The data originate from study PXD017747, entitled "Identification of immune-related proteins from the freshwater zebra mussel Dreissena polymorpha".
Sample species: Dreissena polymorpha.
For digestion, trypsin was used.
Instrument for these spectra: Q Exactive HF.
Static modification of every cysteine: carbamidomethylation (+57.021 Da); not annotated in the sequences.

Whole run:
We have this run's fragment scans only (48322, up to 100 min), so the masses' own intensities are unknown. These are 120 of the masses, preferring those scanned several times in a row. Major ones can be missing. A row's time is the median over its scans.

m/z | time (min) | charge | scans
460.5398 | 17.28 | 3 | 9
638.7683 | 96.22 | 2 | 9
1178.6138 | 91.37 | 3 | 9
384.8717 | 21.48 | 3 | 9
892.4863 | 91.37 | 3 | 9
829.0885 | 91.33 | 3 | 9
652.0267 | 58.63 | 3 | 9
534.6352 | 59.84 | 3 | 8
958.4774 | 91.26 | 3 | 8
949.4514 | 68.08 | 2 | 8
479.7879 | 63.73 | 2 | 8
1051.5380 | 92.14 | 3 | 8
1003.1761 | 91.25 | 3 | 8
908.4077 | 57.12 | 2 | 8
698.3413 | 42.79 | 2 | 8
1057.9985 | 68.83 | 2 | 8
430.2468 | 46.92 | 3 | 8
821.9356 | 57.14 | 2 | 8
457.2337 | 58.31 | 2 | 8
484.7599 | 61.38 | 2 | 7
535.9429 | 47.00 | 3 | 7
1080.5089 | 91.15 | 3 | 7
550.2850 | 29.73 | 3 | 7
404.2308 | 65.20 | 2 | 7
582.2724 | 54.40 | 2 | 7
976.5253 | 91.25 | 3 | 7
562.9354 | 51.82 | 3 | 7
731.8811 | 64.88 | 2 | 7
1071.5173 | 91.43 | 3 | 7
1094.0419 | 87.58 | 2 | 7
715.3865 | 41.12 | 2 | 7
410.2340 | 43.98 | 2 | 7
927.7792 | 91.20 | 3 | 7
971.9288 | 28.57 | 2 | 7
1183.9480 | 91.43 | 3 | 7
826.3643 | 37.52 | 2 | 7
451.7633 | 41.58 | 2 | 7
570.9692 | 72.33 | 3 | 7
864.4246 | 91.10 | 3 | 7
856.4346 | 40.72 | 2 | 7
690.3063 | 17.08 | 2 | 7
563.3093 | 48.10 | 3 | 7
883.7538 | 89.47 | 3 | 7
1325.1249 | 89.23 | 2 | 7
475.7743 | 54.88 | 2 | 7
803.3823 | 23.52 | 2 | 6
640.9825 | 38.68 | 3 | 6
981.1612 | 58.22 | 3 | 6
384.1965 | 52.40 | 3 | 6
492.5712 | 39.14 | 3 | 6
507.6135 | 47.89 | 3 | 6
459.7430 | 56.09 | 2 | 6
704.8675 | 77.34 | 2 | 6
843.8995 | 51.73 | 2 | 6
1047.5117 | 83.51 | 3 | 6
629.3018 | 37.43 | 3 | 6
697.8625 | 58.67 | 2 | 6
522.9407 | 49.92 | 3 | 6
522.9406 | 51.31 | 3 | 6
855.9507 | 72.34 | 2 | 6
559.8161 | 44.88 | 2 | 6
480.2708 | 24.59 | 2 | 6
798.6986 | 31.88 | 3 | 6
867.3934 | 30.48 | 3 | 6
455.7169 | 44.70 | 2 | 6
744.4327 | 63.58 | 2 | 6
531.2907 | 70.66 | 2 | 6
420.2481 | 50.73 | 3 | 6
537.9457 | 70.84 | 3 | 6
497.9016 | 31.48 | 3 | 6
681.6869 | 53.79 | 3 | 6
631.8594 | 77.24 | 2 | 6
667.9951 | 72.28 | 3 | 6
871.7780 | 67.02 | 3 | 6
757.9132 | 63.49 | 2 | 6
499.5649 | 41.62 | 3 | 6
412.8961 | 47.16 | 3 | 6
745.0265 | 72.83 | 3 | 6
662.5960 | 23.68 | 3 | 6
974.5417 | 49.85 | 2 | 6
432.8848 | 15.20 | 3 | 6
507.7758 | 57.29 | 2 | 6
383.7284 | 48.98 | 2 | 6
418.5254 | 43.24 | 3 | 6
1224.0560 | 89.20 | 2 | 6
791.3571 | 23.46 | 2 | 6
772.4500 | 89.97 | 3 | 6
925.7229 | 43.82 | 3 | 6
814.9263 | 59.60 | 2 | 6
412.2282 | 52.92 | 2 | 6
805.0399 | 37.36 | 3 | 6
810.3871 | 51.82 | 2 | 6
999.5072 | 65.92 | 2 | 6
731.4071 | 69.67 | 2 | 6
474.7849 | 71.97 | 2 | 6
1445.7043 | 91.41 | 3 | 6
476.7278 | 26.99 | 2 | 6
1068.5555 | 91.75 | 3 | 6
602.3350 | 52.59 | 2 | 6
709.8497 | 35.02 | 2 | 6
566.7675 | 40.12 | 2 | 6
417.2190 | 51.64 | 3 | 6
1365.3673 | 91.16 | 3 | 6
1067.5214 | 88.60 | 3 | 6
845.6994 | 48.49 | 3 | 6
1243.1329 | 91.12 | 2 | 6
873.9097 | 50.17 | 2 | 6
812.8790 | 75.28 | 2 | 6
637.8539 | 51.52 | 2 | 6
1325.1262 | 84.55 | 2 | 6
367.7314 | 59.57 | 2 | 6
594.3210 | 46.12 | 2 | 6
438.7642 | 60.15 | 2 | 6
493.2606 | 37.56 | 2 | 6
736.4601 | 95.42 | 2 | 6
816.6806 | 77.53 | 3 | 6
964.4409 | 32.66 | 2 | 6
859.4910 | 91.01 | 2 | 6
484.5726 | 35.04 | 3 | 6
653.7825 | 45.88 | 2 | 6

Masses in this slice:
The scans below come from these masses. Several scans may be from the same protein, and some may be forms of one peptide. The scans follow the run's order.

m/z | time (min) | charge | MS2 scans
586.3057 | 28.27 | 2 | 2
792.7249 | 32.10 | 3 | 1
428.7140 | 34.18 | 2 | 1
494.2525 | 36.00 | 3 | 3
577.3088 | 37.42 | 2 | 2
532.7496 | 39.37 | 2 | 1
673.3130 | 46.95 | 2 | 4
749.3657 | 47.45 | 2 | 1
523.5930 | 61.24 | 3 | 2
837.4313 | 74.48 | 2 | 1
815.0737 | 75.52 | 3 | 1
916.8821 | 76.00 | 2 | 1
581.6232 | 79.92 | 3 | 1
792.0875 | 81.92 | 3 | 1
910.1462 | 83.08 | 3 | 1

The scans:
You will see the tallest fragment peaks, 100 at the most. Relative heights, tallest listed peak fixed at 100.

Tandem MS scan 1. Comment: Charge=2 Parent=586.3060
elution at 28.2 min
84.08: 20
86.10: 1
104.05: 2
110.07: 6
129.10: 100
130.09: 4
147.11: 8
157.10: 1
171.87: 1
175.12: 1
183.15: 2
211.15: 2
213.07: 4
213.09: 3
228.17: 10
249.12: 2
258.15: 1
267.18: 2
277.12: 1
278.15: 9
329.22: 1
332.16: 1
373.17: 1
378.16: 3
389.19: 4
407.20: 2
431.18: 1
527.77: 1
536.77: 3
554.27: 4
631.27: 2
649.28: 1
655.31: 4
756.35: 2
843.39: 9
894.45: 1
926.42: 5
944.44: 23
Top hit: VKTSTTFEMK - 99%
Ions assigned:
147.11  y1
278.15  y2
407.20  y3
554.27  y4
655.31  y5
756.35  y6
843.39  y7
944.44  y8
536.77  y9^2
228.17  b2
329.22  b3
894.45  b8
129.10  y1-18
130.09  y1-17
389.19  y3-18
926.42  y8-18
527.77  y9-18^2
211.15  b2-17
378.16  int TFE
84.08  imm K-17
104.05  imm M

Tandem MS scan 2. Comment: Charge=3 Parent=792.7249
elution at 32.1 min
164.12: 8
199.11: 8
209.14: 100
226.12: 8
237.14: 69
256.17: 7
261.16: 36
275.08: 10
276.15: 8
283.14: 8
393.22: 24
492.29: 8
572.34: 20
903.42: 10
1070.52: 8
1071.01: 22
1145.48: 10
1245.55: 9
Top hit: HVGVVGQCERPAQCPEPTINK - 90%
Ions assigned:
261.16  y2
572.34  y5
1070.52  y19^2
237.14  b2
393.22  b4
492.29  b5
276.15  b3-18
209.14  a2
199.11  int PT
256.17  int VGV

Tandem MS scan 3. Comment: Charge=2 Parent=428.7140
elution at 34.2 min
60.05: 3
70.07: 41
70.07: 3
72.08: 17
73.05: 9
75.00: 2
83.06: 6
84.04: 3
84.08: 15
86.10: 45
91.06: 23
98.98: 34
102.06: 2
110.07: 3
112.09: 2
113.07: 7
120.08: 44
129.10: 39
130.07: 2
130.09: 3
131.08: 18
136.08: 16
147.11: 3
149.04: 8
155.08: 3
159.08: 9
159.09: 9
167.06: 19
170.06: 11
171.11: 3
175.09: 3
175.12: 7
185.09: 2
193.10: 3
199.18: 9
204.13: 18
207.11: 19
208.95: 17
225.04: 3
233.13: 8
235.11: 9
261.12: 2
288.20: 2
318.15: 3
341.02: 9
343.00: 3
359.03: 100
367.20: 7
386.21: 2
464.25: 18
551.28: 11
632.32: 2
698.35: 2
Top hit: ASFSPYGK - 99%
Ions assigned:
147.11  y1
204.13  y2
367.20  y3
464.25  y4
551.28  y5
698.35  y6
159.08  b2
129.10  y1-18
130.09  y1-17
131.08  a2
318.15  int PYG
60.05  imm S
70.07  imm P
84.08  imm K-17
120.08  imm F
136.08  imm Y

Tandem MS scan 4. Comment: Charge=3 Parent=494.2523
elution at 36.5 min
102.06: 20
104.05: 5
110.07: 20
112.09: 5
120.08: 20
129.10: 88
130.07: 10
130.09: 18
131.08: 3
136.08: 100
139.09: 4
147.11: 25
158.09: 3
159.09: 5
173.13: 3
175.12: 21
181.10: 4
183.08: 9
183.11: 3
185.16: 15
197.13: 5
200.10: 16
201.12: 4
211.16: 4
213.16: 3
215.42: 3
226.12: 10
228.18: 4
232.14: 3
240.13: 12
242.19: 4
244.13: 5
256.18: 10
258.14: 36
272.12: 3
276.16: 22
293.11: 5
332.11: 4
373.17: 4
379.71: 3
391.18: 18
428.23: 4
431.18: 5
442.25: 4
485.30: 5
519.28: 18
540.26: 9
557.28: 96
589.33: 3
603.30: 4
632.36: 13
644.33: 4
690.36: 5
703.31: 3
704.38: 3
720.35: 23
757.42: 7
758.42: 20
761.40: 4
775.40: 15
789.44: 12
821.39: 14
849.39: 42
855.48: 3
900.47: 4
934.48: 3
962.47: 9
Top hit: RVWDYEIKDEK - 99%
Ions assigned:
147.11  y1
276.16  y2
391.18  y3
519.28  y4
632.36  y5
761.40  y6
256.18  b2
442.25  b3
557.28  b4
720.35  b5
849.39  b6
962.47  b7
603.30  b9^2
129.10  y1-18
130.09  y1-17
258.14  y2-18
373.17  y3-18
120.08  b2-17^2
540.26  b4-17
228.18  a2
821.39  a6
934.48  a7
242.19  int IK
244.13  int KD
293.11  int YE
102.06  imm E
112.09  imm R-17
136.08  imm Y
159.09  imm W

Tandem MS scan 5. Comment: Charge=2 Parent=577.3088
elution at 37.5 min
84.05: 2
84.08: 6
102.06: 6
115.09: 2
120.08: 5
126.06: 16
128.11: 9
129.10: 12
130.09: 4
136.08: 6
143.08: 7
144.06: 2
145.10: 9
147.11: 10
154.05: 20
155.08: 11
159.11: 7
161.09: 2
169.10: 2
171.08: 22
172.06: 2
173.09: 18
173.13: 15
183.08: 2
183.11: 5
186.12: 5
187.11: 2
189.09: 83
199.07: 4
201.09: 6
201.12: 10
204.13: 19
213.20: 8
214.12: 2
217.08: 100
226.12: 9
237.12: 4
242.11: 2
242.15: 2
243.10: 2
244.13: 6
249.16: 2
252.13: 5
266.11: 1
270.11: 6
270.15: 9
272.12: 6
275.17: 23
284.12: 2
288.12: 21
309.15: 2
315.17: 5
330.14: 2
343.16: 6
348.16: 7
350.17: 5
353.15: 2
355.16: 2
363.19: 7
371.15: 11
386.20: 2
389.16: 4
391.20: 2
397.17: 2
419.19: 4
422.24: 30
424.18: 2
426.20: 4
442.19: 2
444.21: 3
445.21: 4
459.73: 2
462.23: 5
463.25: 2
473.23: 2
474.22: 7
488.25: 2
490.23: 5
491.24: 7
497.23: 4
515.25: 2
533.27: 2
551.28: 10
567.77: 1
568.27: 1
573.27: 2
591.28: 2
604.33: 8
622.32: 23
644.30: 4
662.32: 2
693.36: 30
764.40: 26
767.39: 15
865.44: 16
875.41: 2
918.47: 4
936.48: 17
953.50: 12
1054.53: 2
Top hit: VTSVYIQTDK - 99%
Ions assigned:
147.11  y1
363.19  y3
491.24  y4
604.33  y5
767.39  y6
953.50  y8
1054.53  y9
201.12  b2
129.10  y1-18
130.09  y1-17
244.13  y2-18
473.23  y4-18
474.22  y4-17
183.11  b2-18
270.15  b3-18
173.13  a2
84.05  imm Q-17
84.08  imm K-17
136.08  imm Y
Probably mixed in: SEATAAAEFAGK (2+), giving y2 204.13, b2 217.08, y3 275.17, b3 288.12, b4 389.16, y4 422.24, y5 551.28, y6 622.32, y7 693.36, y8 764.40, y9 865.44

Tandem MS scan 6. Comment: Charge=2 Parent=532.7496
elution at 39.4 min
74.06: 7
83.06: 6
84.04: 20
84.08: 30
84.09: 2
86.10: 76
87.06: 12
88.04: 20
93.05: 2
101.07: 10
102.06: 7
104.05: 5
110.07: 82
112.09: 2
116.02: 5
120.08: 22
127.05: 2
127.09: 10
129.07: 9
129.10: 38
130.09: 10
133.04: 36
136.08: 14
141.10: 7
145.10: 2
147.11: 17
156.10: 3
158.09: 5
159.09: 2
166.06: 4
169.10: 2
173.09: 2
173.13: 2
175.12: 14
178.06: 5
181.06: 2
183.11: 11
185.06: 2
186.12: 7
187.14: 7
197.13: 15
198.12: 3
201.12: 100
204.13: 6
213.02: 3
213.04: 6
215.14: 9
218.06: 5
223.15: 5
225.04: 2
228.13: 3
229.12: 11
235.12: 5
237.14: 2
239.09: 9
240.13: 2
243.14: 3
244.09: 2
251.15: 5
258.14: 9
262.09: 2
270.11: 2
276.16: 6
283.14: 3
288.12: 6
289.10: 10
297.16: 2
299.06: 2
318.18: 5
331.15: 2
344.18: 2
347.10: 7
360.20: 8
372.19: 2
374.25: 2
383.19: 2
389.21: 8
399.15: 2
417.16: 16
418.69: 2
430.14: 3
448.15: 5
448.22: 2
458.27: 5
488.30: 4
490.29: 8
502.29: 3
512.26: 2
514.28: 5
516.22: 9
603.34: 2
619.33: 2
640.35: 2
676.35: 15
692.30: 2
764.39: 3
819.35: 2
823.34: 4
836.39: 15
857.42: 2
Top hit: DLCGETLEK - 90%
Ions assigned:
147.11  y1
276.16  y2
490.29  y4
619.33  y5
676.35  y6
836.39  y7
418.69  y7^2
229.12  b2
129.10  y1-18
130.09  y1-17
258.14  y2-18
237.14  y4-17^2
819.35  y7-17
88.04  a1
201.12  a2
270.11  int GET-18
288.12  int GET
344.18  int ETL
347.10  int CGE
448.15  int CGET
74.06  imm T
84.04  imm E-18
84.08  imm K-17
86.10  imm L/I
102.06  imm E
133.04  imm C(cam)

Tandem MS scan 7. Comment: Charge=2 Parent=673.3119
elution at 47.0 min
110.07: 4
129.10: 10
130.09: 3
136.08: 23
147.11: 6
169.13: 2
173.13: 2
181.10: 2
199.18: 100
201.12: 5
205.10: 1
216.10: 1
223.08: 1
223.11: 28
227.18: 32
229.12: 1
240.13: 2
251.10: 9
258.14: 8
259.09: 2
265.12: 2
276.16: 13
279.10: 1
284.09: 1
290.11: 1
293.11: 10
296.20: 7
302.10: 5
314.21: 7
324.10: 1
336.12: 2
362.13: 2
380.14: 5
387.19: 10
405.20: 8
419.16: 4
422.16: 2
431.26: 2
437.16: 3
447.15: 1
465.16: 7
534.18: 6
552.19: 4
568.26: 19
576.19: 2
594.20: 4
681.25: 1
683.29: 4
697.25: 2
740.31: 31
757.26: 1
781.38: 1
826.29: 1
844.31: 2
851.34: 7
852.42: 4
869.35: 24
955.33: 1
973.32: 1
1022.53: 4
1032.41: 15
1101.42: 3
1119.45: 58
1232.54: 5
Top hit: LLSYEGDYEEK - 99%
Ions assigned:
147.11  y1
276.16  y2
405.20  y3
568.26  y4
683.29  y5
740.31  y6
869.35  y7
1032.41  y8
1119.45  y9
1232.54  y10
227.18  b2
314.21  b3
129.10  y1-18
130.09  y1-17
258.14  y2-18
387.19  y3-18
851.34  y7-18
296.20  b3-18
199.18  a2
173.13  int LS-28
201.12  int LS
223.11  int SY-28
251.10  int SY
259.09  int EE
265.12  int YE-28
279.10  int DY
284.09  int EGD-18
293.11  int YE
302.10  int EGD
336.12  int GDY
362.13  int SYE-18
380.14  int SYE
422.16  int YEE
465.16  int YEGD
136.08  imm Y

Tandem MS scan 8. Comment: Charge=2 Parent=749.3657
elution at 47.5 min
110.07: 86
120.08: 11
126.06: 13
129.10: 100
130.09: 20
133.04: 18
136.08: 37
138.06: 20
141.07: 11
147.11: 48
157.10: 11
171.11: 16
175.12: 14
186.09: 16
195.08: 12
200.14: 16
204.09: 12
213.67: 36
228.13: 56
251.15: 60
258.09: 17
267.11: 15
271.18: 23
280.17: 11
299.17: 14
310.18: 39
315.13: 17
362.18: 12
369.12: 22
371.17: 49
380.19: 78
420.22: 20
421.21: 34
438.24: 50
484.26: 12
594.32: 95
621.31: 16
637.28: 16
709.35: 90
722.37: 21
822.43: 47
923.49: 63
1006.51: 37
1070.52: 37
Top hit: IGGAEM(ox)TIDGVQYK - 99%
Ions assigned:
147.11  y1
310.18  y2
438.24  y3
594.32  y5
709.35  y6
822.43  y7
923.49  y8
1070.52  y9
171.11  b2
228.13  b3
299.17  b4
129.10  y1-18
130.09  y1-17
420.22  y3-18
421.21  y3-17
200.14  a3
271.18  a4
157.10  int GV
186.09  int GGA
315.13  int GGAE
136.08  imm Y

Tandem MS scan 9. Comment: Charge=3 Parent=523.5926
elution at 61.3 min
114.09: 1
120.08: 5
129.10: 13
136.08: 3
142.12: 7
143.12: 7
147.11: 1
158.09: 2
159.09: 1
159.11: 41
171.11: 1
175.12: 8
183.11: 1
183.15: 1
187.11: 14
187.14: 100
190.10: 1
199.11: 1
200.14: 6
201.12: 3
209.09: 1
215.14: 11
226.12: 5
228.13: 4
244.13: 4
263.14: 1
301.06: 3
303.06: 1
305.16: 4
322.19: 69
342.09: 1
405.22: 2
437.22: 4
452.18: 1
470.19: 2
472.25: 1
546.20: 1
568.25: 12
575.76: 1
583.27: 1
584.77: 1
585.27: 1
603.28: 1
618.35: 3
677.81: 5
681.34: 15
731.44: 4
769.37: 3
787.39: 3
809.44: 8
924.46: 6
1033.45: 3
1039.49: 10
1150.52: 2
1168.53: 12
Top hit: TISVEDDKIMDFR - 99%
Ions assigned:
175.12  y1
322.19  y2
437.22  y3
568.25  y4
681.34  y5
809.44  y6
405.22  y6^2
924.46  y7
1039.49  y8
1168.53  y9
584.77  y9^2
677.81  y11^2
215.14  b2
158.09  y1-17
305.16  y2-17
1150.52  y9-18
575.76  y9-18^2
187.14  a2
159.11  int SV-28
183.11  int IS-18
187.11  int SV
201.12  int IS
244.13  int DK
120.08  imm F
585.27  y9^2 M+1

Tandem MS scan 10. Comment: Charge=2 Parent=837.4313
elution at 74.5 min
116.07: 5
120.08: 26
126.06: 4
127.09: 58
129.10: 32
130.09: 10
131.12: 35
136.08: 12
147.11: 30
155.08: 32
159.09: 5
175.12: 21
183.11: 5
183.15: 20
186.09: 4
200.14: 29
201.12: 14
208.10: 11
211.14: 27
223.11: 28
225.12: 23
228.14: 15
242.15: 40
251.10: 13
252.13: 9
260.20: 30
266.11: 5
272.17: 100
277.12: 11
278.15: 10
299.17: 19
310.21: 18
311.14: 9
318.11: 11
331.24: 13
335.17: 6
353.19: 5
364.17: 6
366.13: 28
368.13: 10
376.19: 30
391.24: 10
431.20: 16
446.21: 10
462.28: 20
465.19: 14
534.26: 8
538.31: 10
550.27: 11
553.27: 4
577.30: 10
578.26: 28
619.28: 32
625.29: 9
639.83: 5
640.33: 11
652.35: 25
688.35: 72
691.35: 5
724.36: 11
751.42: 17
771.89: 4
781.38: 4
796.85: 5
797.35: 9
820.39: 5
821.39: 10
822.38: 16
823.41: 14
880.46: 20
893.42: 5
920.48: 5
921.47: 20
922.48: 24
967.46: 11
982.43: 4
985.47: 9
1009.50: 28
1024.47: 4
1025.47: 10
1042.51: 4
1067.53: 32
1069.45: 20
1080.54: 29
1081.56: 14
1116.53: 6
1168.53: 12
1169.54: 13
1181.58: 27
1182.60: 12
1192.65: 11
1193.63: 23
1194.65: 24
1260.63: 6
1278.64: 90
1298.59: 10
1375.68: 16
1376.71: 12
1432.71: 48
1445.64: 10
Top hit: LQGPPTAEEVNFMLK - 99%
Ions assigned:
147.11  y1
260.20  y2
391.24  y3
538.31  y4
652.35  y5
751.42  y6
880.46  y7
1009.50  y8
1080.54  y9
1181.58  y10
1278.64  y11
639.83  y11^2
1375.68  y12
688.35  y12^2
1432.71  y13
242.15  b2
299.17  b3
129.10  y1-18
130.09  y1-17
1260.63  y11-18
225.12  b2-17
252.13  int GPP
625.29  int PPTAEE
120.08  imm F

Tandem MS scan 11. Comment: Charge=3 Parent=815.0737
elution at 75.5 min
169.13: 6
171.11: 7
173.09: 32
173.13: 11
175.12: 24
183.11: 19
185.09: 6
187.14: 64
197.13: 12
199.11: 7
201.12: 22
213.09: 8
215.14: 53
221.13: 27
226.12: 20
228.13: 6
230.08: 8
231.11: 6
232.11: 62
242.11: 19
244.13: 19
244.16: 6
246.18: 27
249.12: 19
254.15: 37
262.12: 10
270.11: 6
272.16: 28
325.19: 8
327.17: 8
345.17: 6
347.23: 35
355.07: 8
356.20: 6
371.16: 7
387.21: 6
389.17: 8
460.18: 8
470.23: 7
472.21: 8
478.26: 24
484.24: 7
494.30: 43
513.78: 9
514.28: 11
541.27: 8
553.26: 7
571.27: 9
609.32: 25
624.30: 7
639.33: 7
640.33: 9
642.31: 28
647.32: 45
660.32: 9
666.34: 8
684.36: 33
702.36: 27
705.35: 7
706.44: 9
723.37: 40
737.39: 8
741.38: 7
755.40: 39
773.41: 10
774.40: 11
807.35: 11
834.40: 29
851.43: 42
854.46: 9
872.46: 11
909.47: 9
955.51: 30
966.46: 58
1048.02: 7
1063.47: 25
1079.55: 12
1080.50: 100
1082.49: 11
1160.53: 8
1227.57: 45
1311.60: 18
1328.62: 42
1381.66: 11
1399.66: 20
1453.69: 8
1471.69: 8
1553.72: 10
Top hit: LTGTETVAVTAATFNDQNDFTVK - 99%
Ions assigned:
246.18  y2
347.23  y3
494.30  y4
609.32  y5
723.37  y6
851.43  y7
966.46  y8
1080.50  y9
1227.57  y10
1328.62  y11
1399.66  y12
215.14  b2
272.16  b3
702.36  b7
773.41  b8
872.46  b9
705.35  y6-18
834.40  y7-17
1063.47  y9-17
1311.60  y11-17
1553.72  y14-18
197.13  b2-18
254.15  b3-18
484.24  b5-18
684.36  b7-18
755.40  b8-18
854.46  b9-18
955.51  b10-18
187.14  a2
244.16  a3
171.11  int VA
173.09  int TA
173.13  int TV-28
183.11  int TV-18
201.12  int TV
221.13  int TF-28
226.12  int TAA-18
230.08  int ND
231.11  int TF-18
244.13  int TAA
249.12  int TF
262.12  int FN
389.17  int TGTE

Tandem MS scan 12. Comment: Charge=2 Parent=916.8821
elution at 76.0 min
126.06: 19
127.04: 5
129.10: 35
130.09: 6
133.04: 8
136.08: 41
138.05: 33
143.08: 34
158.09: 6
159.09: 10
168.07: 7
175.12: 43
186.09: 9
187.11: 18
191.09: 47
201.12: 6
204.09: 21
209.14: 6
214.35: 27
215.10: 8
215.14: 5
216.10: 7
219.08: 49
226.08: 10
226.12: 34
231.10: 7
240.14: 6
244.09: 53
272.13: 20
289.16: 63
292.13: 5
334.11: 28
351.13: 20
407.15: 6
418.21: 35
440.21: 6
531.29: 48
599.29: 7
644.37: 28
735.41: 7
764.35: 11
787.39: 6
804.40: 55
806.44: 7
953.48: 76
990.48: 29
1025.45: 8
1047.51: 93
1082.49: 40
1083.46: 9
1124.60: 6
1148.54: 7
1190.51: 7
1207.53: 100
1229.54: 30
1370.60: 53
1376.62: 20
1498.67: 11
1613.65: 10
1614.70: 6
Top hit: SMDQYCGWCILENR picked at isotope +1 - 99%
Ions assigned:
175.12  y1
289.16  y2
418.21  y3
531.29  y4
644.37  y5
804.40  y6
990.48  y7
1047.51  y8
1207.53  y9
1370.60  y10
1498.67  y11
219.08  b2
334.11  b3
158.09  y1-17
1190.51  y9-17
191.09  a2
216.10  int DQ-28
244.09  int DQ
292.13  int QY
133.04  imm C(cam)
136.08  imm Y
159.09  imm W

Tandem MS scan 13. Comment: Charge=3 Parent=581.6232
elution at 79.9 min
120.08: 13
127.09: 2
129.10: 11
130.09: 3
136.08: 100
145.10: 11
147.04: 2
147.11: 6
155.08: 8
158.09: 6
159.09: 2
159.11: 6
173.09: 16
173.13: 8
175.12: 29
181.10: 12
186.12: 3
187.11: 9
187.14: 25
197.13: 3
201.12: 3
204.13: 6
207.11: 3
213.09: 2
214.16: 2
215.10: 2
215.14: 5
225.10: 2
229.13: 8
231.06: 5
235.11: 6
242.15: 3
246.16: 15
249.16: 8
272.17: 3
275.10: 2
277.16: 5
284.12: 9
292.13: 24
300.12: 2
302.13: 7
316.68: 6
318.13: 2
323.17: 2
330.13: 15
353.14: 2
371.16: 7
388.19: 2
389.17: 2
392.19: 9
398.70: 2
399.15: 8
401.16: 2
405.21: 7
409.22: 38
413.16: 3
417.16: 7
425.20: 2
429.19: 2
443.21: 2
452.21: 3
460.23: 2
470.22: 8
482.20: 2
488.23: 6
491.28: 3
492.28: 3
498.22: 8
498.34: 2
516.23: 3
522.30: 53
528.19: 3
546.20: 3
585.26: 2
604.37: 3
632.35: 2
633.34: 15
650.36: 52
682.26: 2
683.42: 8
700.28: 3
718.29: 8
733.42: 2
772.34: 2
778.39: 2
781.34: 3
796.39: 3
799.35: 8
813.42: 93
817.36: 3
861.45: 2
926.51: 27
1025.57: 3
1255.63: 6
Top hit: ATESVDDVIYQIYAR - 99%
Ions assigned:
175.12  y1
246.16  y2
409.22  y3
522.30  y4
650.36  y5
813.42  y6
926.51  y7
1025.57  y8
1255.63  y10
173.09  b2
302.13  b3
389.17  b4
488.23  b5
718.29  b7
817.36  b8
158.09  y1-17
229.13  y2-17
392.19  y3-17
633.34  y5-17
796.39  y6-17
398.70  y6-17^2
155.08  b2-18
284.12  b3-18
371.16  b4-18
470.22  b5-18
700.28  b7-18
799.35  b8-18
145.10  a2
159.11  int SV-28
187.11  int SV
207.11  int YA-28
214.16  int QI-28
215.10  int VD
231.06  int DD
235.11  int YA
242.15  int QI
249.16  int IY-28
277.16  int IY
292.13  int YQ
300.12  int TES-18
318.13  int TES
330.13  int VDD
405.21  int IYQ
417.16  int SVDD
443.21  int DDVI
136.08  imm Y

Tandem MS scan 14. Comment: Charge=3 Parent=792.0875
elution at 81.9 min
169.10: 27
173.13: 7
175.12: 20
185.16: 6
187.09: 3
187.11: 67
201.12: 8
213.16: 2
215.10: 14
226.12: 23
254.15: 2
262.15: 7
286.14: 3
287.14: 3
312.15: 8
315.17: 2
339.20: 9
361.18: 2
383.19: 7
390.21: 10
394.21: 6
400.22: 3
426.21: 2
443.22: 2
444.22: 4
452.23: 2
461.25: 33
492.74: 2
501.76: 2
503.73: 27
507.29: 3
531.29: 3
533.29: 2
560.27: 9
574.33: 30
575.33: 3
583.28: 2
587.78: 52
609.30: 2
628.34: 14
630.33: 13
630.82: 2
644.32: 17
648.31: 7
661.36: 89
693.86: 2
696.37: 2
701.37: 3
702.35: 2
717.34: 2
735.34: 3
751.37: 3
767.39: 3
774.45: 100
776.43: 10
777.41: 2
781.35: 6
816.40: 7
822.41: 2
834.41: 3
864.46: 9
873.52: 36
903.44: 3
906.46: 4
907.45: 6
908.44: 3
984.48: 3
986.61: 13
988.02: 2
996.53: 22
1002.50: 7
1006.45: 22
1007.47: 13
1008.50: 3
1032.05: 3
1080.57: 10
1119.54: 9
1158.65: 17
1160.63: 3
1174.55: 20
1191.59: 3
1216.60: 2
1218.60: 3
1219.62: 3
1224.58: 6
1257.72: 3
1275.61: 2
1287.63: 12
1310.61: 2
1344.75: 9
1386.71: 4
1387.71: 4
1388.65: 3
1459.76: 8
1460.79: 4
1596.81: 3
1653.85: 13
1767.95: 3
Top hit: DVPAPQIGHDSVGDLVISLAQSR - 99%
Ions assigned:
175.12  y1
262.15  y2
390.21  y3
461.25  y4
574.33  y5
661.36  y6
774.45  y7
873.52  y8
986.61  y9
1158.65  y11
1257.72  y12
1344.75  y13
1459.76  y14
1653.85  y16
996.53  y19^2
1032.05  y20^2
1080.57  y21^2
215.10  b2
312.15  b3
383.19  b4
1216.60  b12
1388.65  b14
751.37  b15^2
444.22  y4-17
988.02  y19-17^2
187.11  a2
169.10  int PA
173.13  int IS-28
185.16  int LV-28
201.12  int IS
213.16  int LV
226.12  int PQ
286.14  int GDL
287.14  int AQS
339.20  int PQI
394.21  int PAPQ
400.22  int SLAQ
507.29  int PAPQI
533.29  int PQIGH
648.31  int PQIGHD

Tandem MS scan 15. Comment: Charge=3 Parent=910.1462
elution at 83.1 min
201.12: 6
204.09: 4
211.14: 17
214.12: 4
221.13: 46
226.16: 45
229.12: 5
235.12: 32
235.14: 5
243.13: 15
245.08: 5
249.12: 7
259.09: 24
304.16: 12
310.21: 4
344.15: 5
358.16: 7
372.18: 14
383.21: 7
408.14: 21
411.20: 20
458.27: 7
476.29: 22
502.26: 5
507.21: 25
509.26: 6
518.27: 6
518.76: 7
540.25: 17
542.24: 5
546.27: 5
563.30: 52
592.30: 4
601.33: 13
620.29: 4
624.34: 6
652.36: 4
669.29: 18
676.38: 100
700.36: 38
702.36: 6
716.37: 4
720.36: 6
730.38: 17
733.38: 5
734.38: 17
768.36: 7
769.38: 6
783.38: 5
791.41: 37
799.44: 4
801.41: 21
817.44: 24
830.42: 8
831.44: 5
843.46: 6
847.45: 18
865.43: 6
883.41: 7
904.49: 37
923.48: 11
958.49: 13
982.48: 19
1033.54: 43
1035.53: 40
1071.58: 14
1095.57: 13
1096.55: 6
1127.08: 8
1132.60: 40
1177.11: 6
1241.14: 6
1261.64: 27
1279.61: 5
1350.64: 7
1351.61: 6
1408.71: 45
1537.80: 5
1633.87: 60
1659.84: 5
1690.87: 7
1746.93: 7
Top hit: TFKVDEYVLPKFEVELDLPSFGR - 70%; or TFKVDEYVLPKFEVEIDLPSFGR - 25%
Ions assigned for the leading candidate:
563.30  y5
676.38  y6
791.41  y7
904.49  y8
1033.54  y9
1132.60  y10
1261.64  y11
1408.71  y12
1633.87  y14
817.44  y14^2
1746.93  y15
1127.08  y19^2
249.12  b2
476.29  b4
720.36  b6
883.41  b7
982.48  b8
1095.57  b9
546.27  y5-17
458.27  b4-18
652.36  b11-17^2
221.13  a2
201.12  int EV-28
211.14  int LP
226.16  int PK
229.12  int EV
243.13  int EL
245.08  int DE
310.21  int VLP
344.15  int VDE
358.16  int EVE
408.14  int DEY
502.26  int PKFE
507.21  int VDEY
601.33  int PKFEV
730.38  int PKFEVE

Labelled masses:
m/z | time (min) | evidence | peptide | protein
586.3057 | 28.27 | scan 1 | VKTSTTFEMK | Alpha-2-macroglobulin bait region domain-containing protein (A0A9D4MBR8)
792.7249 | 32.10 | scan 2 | HVGVVGQCERPAQCPEPTINK | Sema domain-containing protein (A0A9D4S779)
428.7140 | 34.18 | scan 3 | ASFSPYGK | Sema domain-containing protein (A0A9D4S779)
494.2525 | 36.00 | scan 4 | RVWDYEIKDEK | Aldose 1-epimerase (A0A9D4KT75)
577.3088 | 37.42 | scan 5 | VTSVYIQTDK | Alpha-2-macroglobulin bait region domain-containing protein (A0A9D4MBR8)
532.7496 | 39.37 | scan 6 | DLCGETLEK | Aldose 1-epimerase (A0A9D4KT75)
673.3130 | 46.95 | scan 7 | LLSYEGDYEEK | Alpha-2-macroglobulin bait region domain-containing protein (A0A9D4MBR8)
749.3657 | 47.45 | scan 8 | IGGAEM(ox)TIDGVQYK | Aldose 1-epimerase (A0A9D4KT75)
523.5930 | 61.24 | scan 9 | TISVEDDKIMDFR | Aldose 1-epimerase (A0A9D4KT75)
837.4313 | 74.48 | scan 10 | LQGPPTAEEVNFMLK | Glycerol-3-phosphate dehydrogenase [NAD(+)] (A0A9D4BQ97)
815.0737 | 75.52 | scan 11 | LTGTETVAVTAATFNDQNDFTVK | Alpha-2-macroglobulin bait region domain-containing protein (A0A9D4MBR8)
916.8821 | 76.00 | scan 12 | SMDQYCGWCILENR picked at isotope +1 | Sema domain-containing protein (A0A9D4S779)
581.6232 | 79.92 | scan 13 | ATESVDDVIYQIYAR | Alpha-2-macroglobulin bait region domain-containing protein (A0A9D4MBR8)
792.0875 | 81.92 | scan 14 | DVPAPQIGHDSVGDLVISLAQSR | Uncharacterized protein (A0A9D4E5V6)
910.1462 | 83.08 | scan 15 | TFKVDEYVLPKFEVELDLPSFGR (I or L uncertain) | Alpha-2-macroglobulin bait region domain-containing protein (A0A9D4MBR8)

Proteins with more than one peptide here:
- Scans 1, 5, 7, 11, 13 and 15: 6 peptides of Alpha-2-macroglobulin bait region domain-containing protein (DPMN_036569, A0A9D4MBR8). These scans cover residues 62-84, 120-129, 206-239, 282-291 and 503-517 of its 619 residues.
- Scans 2, 3 and 12: 3 peptides of Sema domain-containing protein (DPMN_017319, A0A9D4S779). These scans cover residues 11-18, 71-84 and 419-439 of its 1489 residues.
- Scans 4, 6, 8 and 9: 4 peptides of Aldose 1-epimerase (DPMN_086920, A0A9D4KT75). These scans cover residues 84-97, 119-129, 218-230 and 234-242 of its 353 residues.